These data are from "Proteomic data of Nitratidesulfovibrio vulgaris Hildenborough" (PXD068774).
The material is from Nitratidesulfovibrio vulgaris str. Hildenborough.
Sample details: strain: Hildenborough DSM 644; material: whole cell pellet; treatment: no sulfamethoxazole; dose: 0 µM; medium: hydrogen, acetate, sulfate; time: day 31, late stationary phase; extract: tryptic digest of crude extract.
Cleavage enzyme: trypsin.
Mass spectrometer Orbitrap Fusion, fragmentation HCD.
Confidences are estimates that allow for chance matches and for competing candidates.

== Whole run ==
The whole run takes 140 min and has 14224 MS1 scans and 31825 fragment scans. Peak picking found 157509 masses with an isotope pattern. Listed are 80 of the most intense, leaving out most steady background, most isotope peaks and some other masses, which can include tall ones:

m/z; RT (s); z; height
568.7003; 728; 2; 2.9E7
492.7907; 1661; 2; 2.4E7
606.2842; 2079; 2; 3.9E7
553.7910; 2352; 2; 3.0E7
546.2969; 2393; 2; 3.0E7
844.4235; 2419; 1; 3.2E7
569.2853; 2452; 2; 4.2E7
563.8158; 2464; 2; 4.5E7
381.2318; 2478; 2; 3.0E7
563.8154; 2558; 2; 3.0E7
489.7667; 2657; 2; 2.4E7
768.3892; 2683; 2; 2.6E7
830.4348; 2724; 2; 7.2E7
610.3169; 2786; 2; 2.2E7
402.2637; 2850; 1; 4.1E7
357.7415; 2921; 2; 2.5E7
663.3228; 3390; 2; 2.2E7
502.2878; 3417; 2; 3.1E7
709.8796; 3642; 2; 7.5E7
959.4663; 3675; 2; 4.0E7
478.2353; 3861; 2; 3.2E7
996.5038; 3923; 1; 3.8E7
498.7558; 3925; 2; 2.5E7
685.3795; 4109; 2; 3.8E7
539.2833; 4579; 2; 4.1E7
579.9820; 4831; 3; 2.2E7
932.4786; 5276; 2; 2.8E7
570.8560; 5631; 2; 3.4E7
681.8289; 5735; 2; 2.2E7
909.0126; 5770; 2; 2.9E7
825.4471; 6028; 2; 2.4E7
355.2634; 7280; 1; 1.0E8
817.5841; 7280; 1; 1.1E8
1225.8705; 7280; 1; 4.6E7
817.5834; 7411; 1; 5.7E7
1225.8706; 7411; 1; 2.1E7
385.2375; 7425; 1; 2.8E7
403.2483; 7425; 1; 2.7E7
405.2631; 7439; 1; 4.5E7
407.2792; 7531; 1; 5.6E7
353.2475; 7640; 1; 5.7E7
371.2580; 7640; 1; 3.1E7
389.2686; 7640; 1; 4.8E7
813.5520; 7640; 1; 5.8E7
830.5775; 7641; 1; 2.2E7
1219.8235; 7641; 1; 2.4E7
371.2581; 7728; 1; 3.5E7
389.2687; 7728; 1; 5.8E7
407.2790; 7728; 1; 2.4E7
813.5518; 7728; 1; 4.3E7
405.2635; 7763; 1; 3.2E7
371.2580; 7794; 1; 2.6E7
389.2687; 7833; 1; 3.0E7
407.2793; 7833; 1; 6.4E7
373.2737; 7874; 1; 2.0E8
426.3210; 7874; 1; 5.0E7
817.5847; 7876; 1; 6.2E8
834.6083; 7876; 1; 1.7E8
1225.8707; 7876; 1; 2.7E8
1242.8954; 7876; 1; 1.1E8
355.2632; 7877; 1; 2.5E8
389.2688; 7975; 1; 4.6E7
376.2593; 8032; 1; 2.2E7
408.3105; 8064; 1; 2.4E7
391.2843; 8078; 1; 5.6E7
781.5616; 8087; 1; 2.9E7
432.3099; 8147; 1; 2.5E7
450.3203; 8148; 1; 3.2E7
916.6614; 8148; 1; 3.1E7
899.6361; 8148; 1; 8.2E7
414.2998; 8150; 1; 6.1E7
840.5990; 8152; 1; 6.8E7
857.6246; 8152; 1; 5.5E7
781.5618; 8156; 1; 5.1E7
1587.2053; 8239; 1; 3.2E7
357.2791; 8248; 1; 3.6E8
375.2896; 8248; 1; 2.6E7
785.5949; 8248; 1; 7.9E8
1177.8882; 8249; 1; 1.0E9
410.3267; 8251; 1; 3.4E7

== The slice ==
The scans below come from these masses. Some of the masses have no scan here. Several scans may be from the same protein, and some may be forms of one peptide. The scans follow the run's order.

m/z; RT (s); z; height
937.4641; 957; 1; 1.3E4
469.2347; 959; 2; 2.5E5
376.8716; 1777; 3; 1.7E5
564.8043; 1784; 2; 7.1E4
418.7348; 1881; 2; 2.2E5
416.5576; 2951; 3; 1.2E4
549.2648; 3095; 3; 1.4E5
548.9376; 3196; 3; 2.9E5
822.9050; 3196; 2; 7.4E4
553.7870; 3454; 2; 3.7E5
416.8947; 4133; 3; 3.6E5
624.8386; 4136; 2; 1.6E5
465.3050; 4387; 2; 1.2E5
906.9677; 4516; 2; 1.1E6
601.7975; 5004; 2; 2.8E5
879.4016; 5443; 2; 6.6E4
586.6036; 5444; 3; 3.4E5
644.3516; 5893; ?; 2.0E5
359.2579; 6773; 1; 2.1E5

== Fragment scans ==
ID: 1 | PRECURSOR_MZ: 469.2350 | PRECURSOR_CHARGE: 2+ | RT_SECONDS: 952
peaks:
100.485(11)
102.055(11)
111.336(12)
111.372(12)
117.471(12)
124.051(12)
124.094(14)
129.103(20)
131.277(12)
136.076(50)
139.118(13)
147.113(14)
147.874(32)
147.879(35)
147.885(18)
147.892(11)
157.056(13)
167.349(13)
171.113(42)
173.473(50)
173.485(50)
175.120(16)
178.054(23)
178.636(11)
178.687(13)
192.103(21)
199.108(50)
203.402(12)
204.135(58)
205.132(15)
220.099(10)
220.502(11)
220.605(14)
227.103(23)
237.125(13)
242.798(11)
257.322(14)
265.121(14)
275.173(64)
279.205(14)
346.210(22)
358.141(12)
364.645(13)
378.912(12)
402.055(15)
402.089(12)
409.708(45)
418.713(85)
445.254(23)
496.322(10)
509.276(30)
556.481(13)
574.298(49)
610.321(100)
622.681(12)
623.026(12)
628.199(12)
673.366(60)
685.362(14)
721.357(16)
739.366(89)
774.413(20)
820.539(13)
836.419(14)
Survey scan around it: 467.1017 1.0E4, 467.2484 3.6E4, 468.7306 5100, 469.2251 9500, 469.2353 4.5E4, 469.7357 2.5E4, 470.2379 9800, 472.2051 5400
Rank 1: TPETYAAGK, firm
Source protein: Methyl-accepting chemotaxis protein (DVU_0591, Q72EI7)
Fragment assignments: 102.055 [E immonium], 129.103 [y1-H2O], 136.076 [Y immonium], 147.113 [y1], 171.113 [a2], 199.108 [b2], 204.135 [y2], 227.103 [internal PE], 237.125 [internal TY-CO], 265.121 [internal TY], 275.173 [y3], 346.210 [y4], 409.708 [y8-H2O(2+)], 418.713 [y8(2+)], 509.276 [y5], 610.321 [y6], 721.357 [y7-H2O], 739.366 [y7], 836.419 [y8]

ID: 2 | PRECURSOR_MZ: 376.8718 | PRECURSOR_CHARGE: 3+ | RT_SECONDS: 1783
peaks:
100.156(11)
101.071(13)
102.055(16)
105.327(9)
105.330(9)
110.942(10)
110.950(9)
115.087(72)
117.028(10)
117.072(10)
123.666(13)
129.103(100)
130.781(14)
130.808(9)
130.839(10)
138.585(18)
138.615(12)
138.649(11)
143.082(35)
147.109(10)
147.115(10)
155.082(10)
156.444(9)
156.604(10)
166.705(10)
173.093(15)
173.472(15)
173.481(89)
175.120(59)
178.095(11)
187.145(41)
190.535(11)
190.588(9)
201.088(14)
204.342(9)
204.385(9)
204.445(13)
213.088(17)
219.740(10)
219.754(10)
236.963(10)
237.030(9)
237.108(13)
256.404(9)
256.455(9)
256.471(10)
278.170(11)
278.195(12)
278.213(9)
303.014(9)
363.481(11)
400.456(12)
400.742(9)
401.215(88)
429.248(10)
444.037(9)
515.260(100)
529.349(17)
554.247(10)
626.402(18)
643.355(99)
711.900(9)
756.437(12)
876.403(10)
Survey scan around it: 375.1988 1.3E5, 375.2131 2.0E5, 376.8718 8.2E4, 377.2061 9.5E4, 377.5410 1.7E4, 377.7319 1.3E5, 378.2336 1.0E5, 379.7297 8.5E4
Rank 1: AAETIKNPER, firm
Source protein: Methyl-accepting chemotaxis protein (DVU_0591, Q72EI7)
Fragment assignments: 102.055 [E immonium], 115.087 [a2], 143.082 [b2], 175.120 [y1], 401.215 [y3], 429.248 [y7(2+)], 515.260 [y4], 643.355 [y5], 756.437 [y6]

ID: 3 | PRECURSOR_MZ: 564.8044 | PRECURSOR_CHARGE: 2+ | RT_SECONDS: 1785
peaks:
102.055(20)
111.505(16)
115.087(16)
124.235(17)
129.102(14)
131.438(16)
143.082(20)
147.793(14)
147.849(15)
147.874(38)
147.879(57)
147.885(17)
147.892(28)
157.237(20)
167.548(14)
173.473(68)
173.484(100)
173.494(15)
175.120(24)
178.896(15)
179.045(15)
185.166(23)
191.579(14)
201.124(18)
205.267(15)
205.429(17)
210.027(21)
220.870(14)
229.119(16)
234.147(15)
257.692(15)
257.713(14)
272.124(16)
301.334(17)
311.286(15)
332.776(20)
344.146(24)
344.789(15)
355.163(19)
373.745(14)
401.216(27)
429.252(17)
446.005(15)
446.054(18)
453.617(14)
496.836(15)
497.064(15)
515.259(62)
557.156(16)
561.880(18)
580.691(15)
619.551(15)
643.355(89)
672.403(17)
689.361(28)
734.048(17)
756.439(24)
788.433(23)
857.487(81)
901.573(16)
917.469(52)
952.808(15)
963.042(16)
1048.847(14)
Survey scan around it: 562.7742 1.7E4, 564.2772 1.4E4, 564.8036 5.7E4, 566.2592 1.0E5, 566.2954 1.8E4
Same neutral mass as scan 2, at another charge and at about the same time. The peaks in common include that scan's b2, y1, y3, y4, y5, y6 and y7(2+).
Rank 1: AAETIKNPER, firm
Source protein: Methyl-accepting chemotaxis protein (DVU_0591, Q72EI7)
Fragment assignments: 102.055 [E immonium], 115.087 [a2], 143.082 [b2], 175.120 [y1], 272.124 [b3], 355.163 [b4-H2O], 401.216 [y3], 429.252 [y7(2+)], 515.259 [y4], 643.355 [y5], 756.439 [y6], 857.487 [y7]

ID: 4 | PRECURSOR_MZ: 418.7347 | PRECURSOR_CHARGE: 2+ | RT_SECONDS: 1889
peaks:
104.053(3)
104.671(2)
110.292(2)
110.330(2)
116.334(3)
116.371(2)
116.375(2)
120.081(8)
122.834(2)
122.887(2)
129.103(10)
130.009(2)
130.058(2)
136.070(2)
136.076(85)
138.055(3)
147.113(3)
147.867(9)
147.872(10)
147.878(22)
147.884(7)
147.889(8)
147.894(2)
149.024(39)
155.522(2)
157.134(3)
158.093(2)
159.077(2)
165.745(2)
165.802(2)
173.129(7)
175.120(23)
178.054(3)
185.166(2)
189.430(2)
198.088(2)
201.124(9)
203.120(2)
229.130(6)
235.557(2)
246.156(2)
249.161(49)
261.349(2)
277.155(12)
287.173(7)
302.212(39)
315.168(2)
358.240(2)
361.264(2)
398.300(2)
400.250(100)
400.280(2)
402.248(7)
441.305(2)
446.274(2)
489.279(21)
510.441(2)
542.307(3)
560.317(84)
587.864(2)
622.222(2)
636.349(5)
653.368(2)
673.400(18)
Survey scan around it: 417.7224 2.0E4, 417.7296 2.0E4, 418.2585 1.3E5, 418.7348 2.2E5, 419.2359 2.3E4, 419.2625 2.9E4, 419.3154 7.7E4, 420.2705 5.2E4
Rank 1: YLASGVAR, firm
Source protein: Glycine--tRNA ligase alpha subunit (glyQ, Q72AU2)
Fragment assignments: 136.076 [Y immonium], 158.093 [y1-NH3], 159.077 [internal AS], 175.120 [y1], 229.130 [y2-NH3], 246.156 [y2], 249.161 [a2], 277.155 [b2], 315.168 [internal ASGV], 402.248 [y4], 489.279 [y5], 542.307 [y6-H2O], 560.317 [y6], 673.400 [y7]

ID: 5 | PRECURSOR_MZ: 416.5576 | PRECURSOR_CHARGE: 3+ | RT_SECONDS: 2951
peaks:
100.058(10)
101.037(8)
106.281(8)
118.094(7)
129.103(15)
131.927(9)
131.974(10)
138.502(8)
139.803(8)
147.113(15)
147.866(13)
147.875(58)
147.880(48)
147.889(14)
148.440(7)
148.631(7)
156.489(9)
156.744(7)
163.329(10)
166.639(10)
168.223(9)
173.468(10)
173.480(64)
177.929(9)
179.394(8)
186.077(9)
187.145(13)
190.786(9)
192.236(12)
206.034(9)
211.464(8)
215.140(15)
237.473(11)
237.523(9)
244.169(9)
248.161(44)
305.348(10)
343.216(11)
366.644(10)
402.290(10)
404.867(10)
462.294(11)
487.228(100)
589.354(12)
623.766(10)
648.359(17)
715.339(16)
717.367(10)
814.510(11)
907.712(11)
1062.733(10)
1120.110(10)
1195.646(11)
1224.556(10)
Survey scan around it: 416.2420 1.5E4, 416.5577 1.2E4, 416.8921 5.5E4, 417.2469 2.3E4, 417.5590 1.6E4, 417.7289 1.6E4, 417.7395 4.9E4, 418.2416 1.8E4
Rank 1: SRQDLDATLTK, firm
Source protein: Methyl-accepting chemotaxis protein (DVU_0591, Q72EI7)
Fragment assignments: 129.103 [y1-H2O], 147.113 [y1], 248.161 [y2], 462.294 [y4], 487.228 [b4], 648.359 [y6], 715.339 [b6]

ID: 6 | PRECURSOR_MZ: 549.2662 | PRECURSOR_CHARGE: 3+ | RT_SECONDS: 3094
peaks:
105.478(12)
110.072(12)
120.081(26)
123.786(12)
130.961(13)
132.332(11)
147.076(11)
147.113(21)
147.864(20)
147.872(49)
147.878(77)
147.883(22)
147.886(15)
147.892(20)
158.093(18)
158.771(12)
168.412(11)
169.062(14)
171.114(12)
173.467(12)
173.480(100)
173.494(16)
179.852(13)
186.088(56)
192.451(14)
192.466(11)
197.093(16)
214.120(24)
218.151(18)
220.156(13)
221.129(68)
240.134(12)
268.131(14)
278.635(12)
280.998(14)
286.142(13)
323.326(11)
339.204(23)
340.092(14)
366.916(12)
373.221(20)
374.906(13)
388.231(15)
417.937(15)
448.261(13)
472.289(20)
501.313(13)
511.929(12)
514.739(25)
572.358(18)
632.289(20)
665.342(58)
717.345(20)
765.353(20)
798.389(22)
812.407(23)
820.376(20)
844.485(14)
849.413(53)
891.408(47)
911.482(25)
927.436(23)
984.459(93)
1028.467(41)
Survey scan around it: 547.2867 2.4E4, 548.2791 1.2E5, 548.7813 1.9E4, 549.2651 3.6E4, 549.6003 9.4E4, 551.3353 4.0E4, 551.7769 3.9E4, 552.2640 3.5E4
Rank 1: VNAVSFHAN(deam)GEETAAK, fair
Source protein: Methyl-accepting chemotaxis protein (DVU_0591, Q72EI7), if the peptide is right
Fragment assignments: 110.072 [H immonium], 120.081 [F immonium], 147.113 [y1], 197.093 [b2-NH3], 214.120 [b2], 218.151 [y2], 268.131 [b3-NH3], 514.739 [y10(2+)], 765.353 [y15-NH3(2+)], 820.376 [y8], 891.408 [y9], 1028.467 [y10]

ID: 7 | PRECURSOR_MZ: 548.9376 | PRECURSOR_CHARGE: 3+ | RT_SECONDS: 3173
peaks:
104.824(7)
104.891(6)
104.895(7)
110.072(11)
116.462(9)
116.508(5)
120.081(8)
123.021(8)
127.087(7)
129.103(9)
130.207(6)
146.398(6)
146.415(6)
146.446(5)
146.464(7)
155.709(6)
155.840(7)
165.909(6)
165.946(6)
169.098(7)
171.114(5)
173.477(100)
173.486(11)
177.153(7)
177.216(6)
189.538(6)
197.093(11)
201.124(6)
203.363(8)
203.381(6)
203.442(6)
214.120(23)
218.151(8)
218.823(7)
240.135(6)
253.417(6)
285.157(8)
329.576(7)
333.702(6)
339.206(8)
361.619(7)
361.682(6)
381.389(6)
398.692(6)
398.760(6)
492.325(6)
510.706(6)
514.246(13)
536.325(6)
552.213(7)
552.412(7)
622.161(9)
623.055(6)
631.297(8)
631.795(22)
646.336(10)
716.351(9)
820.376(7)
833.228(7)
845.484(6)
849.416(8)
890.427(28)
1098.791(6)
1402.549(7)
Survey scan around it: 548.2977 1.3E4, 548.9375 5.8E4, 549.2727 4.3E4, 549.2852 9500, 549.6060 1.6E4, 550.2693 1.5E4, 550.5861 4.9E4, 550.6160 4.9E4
Rank 1: VNAVSFHANGEETAAK, good
Source protein: Methyl-accepting chemotaxis protein (DVU_0591, Q72EI7)
Fragment assignments: 110.072 [H immonium], 120.081 [F immonium], 129.103 [y1-H2O], 197.093 [b2-NH3], 201.124 [y2-NH3], 214.120 [b2], 218.151 [y2], 285.157 [b3], 514.246 [y10(2+)], 631.297 [y12(2+)], 716.351 [y14(2+)], 890.427 [y9]

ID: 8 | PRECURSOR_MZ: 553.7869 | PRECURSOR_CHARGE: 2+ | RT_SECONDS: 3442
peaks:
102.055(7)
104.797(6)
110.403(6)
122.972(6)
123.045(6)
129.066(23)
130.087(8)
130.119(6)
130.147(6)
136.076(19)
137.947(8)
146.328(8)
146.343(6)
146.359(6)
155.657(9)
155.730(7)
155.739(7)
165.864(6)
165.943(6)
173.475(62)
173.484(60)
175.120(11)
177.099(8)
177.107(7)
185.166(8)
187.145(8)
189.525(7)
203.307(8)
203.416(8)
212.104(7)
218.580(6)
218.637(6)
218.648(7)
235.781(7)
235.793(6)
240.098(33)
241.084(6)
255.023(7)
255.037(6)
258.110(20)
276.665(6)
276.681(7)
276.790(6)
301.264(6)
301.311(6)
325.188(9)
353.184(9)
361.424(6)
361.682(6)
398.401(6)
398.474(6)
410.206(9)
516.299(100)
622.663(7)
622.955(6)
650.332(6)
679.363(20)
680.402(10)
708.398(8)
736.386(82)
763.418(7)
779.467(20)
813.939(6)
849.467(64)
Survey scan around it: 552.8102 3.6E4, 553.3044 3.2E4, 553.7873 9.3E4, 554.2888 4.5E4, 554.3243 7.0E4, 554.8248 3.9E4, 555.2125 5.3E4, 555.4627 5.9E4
Rank 1: EQLGYPMLR, firm
Source protein: Glycine--tRNA ligase alpha subunit (glyQ, Q72AU2)
Fragment assignments: 102.055 [a1], 136.076 [Y immonium], 175.120 [y1], 240.098 [b2-H2O], 241.084 [b2-NH3], 258.110 [b2], 353.184 [b3-H2O], 410.206 [b4-H2O], 516.299 [y4], 679.363 [y5], 736.386 [y6], 849.467 [y7]

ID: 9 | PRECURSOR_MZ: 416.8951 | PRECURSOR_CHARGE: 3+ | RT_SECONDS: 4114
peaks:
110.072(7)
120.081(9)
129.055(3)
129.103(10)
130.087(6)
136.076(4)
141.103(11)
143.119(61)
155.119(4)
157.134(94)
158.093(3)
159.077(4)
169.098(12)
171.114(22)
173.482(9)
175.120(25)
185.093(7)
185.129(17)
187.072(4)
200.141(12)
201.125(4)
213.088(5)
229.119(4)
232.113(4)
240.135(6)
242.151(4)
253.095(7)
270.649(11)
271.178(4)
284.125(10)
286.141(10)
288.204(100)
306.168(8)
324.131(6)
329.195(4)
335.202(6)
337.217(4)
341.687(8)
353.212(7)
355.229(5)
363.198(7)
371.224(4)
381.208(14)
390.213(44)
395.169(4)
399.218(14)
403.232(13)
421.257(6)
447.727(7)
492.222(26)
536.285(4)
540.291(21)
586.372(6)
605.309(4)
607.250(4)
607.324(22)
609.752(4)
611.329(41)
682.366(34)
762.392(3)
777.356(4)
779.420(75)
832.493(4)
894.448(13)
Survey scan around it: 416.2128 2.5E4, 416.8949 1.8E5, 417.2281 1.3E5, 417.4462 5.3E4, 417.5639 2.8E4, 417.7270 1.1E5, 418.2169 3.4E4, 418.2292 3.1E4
Rank 1: ALGIDPAAHDIR, firm
Source protein: Glycine--tRNA ligase alpha subunit (glyQ, Q72AU2)
Fragment assignments: 110.072 [H immonium], 141.103 [internal PA-CO], 143.119 [internal LG-CO], 157.134 [a2], 158.093 [y1-NH3], 169.098 [internal PA], 171.114 [internal LG], 175.120 [y1], 185.093 [internal DP-CO], 185.129 [b2], 201.125 [internal ID-CO], 213.088 [internal DP], 229.119 [internal ID], 240.135 [internal PAA], 242.151 [b3], 253.095 [internal HD], 270.649 [y4(2+)], 271.178 [y2-NH3], 284.125 [internal DPA], 286.141 [internal GID], 288.204 [y2], 306.168 [y5(2+)], 324.131 [internal AHD], 341.687 [y6(2+)], 381.208 [y7-H2O(2+)], 390.213 [y7(2+)], 395.169 [internal AAHD], 403.232 [y3], 447.727 [y8(2+)], 492.222 [internal PAAHD], 540.291 [y4], 605.309 [internal PAAHDI], 611.329 [y5], 682.366 [y6], 762.392 [y7-NH3], 779.420 [y7], 894.448 [y8]

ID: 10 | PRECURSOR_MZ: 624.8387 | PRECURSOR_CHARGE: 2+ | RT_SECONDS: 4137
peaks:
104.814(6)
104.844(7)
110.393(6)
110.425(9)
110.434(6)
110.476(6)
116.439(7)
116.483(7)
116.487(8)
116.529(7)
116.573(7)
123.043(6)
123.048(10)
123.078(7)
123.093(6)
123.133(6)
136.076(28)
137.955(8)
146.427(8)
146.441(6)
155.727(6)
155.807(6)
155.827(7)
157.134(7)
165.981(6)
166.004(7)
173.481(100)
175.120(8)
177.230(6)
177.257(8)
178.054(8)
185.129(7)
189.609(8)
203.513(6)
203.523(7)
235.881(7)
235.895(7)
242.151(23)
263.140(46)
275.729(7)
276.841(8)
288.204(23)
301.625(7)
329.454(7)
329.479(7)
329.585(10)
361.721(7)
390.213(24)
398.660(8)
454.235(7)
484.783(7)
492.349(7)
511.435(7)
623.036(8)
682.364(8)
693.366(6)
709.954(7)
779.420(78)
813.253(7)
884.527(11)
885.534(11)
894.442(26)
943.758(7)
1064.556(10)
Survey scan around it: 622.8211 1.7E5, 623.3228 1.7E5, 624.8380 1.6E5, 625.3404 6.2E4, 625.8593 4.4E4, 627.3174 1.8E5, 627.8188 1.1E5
Same neutral mass as scan 9, in a different charge state and at about the same time. Shared peaks include that scan's b2, b3, y1, y2, y6, y7, y7(2+) and y8.
Rank 1: ALGIDPAAHDIR, firm
Source protein: Glycine--tRNA ligase alpha subunit (glyQ, Q72AU2)
Fragment assignments: 157.134 [a2], 175.120 [y1], 185.129 [b2], 242.151 [b3], 288.204 [y2], 390.213 [y7(2+)], 682.364 [y6], 779.420 [y7], 894.442 [y8], 1064.556 [y10]

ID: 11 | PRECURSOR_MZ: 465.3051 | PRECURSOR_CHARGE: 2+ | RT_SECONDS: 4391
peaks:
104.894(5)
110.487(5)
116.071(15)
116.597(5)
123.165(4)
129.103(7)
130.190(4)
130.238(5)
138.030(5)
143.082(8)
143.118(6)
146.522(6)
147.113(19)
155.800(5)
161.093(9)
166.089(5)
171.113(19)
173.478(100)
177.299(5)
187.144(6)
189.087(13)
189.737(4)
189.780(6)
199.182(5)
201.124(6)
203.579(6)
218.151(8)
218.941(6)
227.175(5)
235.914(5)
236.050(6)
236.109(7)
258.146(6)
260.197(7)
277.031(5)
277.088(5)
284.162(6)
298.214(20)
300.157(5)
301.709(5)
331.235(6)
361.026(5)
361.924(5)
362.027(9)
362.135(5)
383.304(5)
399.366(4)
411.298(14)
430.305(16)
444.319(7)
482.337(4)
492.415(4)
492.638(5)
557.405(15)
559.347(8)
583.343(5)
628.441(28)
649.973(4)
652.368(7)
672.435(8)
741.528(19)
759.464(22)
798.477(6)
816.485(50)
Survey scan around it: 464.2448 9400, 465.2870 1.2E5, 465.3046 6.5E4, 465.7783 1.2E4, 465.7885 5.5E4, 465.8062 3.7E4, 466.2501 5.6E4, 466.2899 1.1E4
Rank 1: STLALLLAK, firm
Source protein: Replication-associated recombination protein A (DVU_1686, Q72BF0)
Fragment assignments: 129.103 [y1-H2O], 147.113 [y1], 161.093 [a2], 189.087 [b2], 201.124 [y2-NH3], 218.151 [y2], 284.162 [b3-H2O], 298.214 [internal LAL], 331.235 [y3], 411.298 [internal LALL], 444.319 [y4], 557.405 [y5], 628.441 [y6], 741.528 [y7]
Apparently also in the isolation window: LGSLEGILK (2+, m/z 465.29): 171.113 [b2], 258.146 [b3], 260.197 [y2], 430.305 [y4], 559.347 [y5], 672.435 [y6], 759.464 [y7], 816.485 [y8]

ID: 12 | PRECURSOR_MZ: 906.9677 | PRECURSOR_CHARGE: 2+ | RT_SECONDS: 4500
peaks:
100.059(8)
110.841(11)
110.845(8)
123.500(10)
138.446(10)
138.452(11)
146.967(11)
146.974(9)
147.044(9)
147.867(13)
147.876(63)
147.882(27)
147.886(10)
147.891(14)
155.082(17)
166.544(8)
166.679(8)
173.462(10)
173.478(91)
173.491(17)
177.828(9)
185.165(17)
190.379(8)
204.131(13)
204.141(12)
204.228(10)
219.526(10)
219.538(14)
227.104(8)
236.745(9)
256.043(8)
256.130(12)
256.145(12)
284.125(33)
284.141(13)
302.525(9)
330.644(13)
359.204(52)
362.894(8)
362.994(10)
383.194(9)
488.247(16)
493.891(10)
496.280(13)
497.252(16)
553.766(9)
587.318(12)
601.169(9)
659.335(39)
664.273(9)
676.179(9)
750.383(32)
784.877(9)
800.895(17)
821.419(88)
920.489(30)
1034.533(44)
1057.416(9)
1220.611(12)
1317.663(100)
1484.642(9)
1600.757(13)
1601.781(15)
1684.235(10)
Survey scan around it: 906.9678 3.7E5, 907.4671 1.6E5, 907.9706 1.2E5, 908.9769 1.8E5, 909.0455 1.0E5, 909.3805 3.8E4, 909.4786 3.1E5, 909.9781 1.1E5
Rank 1: VIGPEPWNVAYVEPSR, firm
Source protein: Glycine--tRNA ligase alpha subunit (glyQ, Q72AU2)
Fragment assignments: 155.082 [internal GP], 185.165 [a2], 227.104 [internal PE], 256.145 [internal PW-CO], 284.125 [internal GPE], 284.141 [internal PW], 359.204 [y3], 488.247 [y4], 496.280 [b5], 497.252 [internal PWNV], 587.318 [y5], 659.335 [y11(2+)], 750.383 [y6], 800.895 [y14(2+)], 821.419 [y7], 920.489 [y8], 1034.533 [y9], 1220.611 [y10], 1317.663 [y11]

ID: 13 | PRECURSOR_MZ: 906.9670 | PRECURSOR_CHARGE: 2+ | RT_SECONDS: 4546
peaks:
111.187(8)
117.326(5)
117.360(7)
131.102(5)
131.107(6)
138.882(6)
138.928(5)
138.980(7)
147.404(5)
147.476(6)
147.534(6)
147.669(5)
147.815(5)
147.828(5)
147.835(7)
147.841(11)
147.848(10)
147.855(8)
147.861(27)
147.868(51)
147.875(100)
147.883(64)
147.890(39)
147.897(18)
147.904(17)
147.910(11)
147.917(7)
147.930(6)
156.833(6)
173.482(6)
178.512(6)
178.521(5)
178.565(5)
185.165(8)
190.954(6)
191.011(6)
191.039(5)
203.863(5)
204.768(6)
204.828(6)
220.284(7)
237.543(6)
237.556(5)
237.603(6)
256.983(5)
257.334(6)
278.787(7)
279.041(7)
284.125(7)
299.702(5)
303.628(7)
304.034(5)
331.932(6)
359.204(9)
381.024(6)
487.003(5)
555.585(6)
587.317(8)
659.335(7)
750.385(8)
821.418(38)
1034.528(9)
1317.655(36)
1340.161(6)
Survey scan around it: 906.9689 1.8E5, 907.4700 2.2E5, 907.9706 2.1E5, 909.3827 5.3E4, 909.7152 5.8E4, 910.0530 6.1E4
Same precursor as scan 12. Recurring here: that scan's y3, y5, y6, y7, y9, y11 and y11(2+).
Rank 1: VIGPEPWNVAYVEPSR, good
Source protein: Glycine--tRNA ligase alpha subunit (glyQ, Q72AU2)
Fragment assignments: 185.165 [a2], 359.204 [y3], 587.317 [y5], 659.335 [y11(2+)], 750.385 [y6], 821.418 [y7], 1034.528 [y9], 1317.655 [y11]

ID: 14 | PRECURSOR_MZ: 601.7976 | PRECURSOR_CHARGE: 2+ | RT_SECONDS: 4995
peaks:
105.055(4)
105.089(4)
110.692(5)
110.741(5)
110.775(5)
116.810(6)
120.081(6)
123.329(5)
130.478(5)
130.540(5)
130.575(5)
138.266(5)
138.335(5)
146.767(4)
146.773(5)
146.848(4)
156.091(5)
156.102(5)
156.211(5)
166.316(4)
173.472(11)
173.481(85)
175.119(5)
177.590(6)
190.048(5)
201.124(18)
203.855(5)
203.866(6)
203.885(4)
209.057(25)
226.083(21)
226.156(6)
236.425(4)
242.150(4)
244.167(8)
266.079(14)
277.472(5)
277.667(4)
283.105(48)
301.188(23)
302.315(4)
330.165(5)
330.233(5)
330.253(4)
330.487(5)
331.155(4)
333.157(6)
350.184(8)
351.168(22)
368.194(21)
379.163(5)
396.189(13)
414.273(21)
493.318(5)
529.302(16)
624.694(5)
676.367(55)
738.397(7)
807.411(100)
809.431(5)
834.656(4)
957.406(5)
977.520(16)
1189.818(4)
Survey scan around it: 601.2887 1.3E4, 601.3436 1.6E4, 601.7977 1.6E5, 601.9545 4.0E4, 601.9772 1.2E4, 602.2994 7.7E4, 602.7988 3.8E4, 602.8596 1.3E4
Rank 1: (pyro)-QNGIMFDLGPK, firm
Source protein: Methyl-accepting chemotaxis protein (DVU_0591, Q72EI7)
Fragment assignments: 120.081 [F immonium], 209.057 [b2-NH3], 226.083 [b2], 226.156 [y2-H2O], 244.167 [y2], 266.079 [b3-NH3], 283.105 [b3], 301.188 [y3], 368.194 [a4], 379.163 [b4-NH3], 396.189 [b4], 414.273 [y4], 529.302 [y5], 676.367 [y6], 807.411 [y7], 977.520 [y9]

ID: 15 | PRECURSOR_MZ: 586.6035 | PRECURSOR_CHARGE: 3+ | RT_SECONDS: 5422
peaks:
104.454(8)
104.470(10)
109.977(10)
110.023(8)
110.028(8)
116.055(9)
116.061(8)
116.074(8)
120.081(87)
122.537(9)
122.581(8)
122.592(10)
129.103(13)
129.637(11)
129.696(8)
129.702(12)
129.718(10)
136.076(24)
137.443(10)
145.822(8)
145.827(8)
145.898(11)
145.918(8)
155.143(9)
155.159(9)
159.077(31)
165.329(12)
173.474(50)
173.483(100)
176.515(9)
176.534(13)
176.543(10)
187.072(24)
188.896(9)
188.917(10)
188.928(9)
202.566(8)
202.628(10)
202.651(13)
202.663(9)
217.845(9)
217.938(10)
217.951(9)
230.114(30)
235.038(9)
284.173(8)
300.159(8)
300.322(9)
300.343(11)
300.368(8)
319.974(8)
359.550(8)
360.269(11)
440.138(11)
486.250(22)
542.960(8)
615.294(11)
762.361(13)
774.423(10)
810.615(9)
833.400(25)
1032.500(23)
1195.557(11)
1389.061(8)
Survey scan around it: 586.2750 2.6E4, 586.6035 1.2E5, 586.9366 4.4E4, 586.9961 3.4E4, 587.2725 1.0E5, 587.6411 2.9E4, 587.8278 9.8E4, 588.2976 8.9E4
Rank 1: DAFTQYAQAFEAMHK, firm
Source protein: Methyl-accepting chemotaxis protein (DVU_0591, Q72EI7)
Fragment assignments: 120.081 [F immonium], 129.103 [y1-H2O], 136.076 [Y immonium], 159.077 [a2], 187.072 [b2], 284.173 [y2], 486.250 [y4], 615.294 [y5], 762.361 [y6], 833.400 [y7], 1032.500 [y9], 1195.557 [y10]

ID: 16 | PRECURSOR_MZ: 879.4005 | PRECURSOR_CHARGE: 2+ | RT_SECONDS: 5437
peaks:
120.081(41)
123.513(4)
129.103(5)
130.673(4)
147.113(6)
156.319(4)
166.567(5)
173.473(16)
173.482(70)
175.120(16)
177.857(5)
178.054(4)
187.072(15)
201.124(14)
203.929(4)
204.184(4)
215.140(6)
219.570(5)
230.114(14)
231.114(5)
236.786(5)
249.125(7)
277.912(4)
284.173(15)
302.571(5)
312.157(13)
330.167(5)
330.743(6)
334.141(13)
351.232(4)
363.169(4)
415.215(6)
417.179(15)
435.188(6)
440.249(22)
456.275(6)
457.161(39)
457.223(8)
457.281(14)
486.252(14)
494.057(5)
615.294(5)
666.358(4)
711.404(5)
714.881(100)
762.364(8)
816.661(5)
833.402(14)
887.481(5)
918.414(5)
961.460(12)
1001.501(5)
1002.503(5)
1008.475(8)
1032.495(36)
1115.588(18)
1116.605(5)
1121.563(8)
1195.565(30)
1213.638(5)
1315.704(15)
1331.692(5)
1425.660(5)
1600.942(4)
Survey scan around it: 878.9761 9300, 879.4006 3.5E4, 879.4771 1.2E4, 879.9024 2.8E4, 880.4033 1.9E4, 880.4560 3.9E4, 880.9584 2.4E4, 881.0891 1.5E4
The same neutral mass as scan 15, at another charge and at about the same time. The peaks in common include that scan's b2, y2, y4, y5, y6, y7, y9 and y10.
Rank 1: DAFTQYAQAFEAMHK, firm
Source protein: Methyl-accepting chemotaxis protein (DVU_0591, Q72EI7)
Fragment assignments: 120.081 [F immonium], 129.103 [y1-H2O], 147.113 [y1], 187.072 [b2], 284.173 [y2], 334.141 [b3], 363.169 [internal QYA], 415.215 [y3], 417.179 [b4-H2O], 435.188 [b4], 486.252 [y4], 615.294 [y5], 762.364 [y6], 833.402 [y7], 961.460 [y8], 1032.495 [y9], 1195.565 [y10]

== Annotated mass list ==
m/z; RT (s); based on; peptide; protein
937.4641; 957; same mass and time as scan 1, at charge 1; TPETYAAGK; Methyl-accepting chemotaxis protein (Q72EI7)
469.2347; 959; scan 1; TPETYAAGK; Methyl-accepting chemotaxis protein (Q72EI7)
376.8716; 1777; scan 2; AAETIKNPER; Methyl-accepting chemotaxis protein (Q72EI7)
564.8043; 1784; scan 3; AAETIKNPER; Methyl-accepting chemotaxis protein (Q72EI7)
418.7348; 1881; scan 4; YLASGVAR; glyQ
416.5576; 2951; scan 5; SRQDLDATLTK; Methyl-accepting chemotaxis protein (Q72EI7)
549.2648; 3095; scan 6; VNAVSFHAN(deam)GEETAAK (uncertain); Methyl-accepting chemotaxis protein (Q72EI7), if the peptide is right
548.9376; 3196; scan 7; VNAVSFHANGEETAAK; Methyl-accepting chemotaxis protein (Q72EI7)
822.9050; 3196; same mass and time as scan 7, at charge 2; VNAVSFHANGEETAAK; Methyl-accepting chemotaxis protein (Q72EI7)
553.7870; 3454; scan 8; EQLGYPMLR; glyQ
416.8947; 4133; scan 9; ALGIDPAAHDIR; glyQ
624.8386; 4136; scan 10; ALGIDPAAHDIR; glyQ
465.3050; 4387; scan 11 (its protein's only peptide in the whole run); STLALLLAK; Replication-associated recombination protein A (Q72BF0) (rests on one peptide)
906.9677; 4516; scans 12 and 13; VIGPEPWNVAYVEPSR; glyQ
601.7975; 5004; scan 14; (pyro)-QNGIMFDLGPK; Methyl-accepting chemotaxis protein (Q72EI7)
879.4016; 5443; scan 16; DAFTQYAQAFEAMHK; Methyl-accepting chemotaxis protein (Q72EI7)
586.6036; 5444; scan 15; DAFTQYAQAFEAMHK; Methyl-accepting chemotaxis protein (Q72EI7)
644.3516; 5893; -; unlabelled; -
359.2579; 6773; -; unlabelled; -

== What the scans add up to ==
- Scans 1, 2, 3, 5, 7, 14, 15 and 16: 6 peptides of Methyl-accepting chemotaxis protein (DVU_0591, Q72EI7). These scans cover residues 61-76, 81-101, 110-124, 132-142 and 188-196 of its 652 residues. Scan 6 may belong here too.
- Scans 4, 8, 9, 10, 12 and 13: 4 peptides of Glycine--tRNA ligase alpha subunit (glyQ, Q72AU2). These scans cover residues 42-57, 98-109, 266-273 and 280-288 of its 289 residues.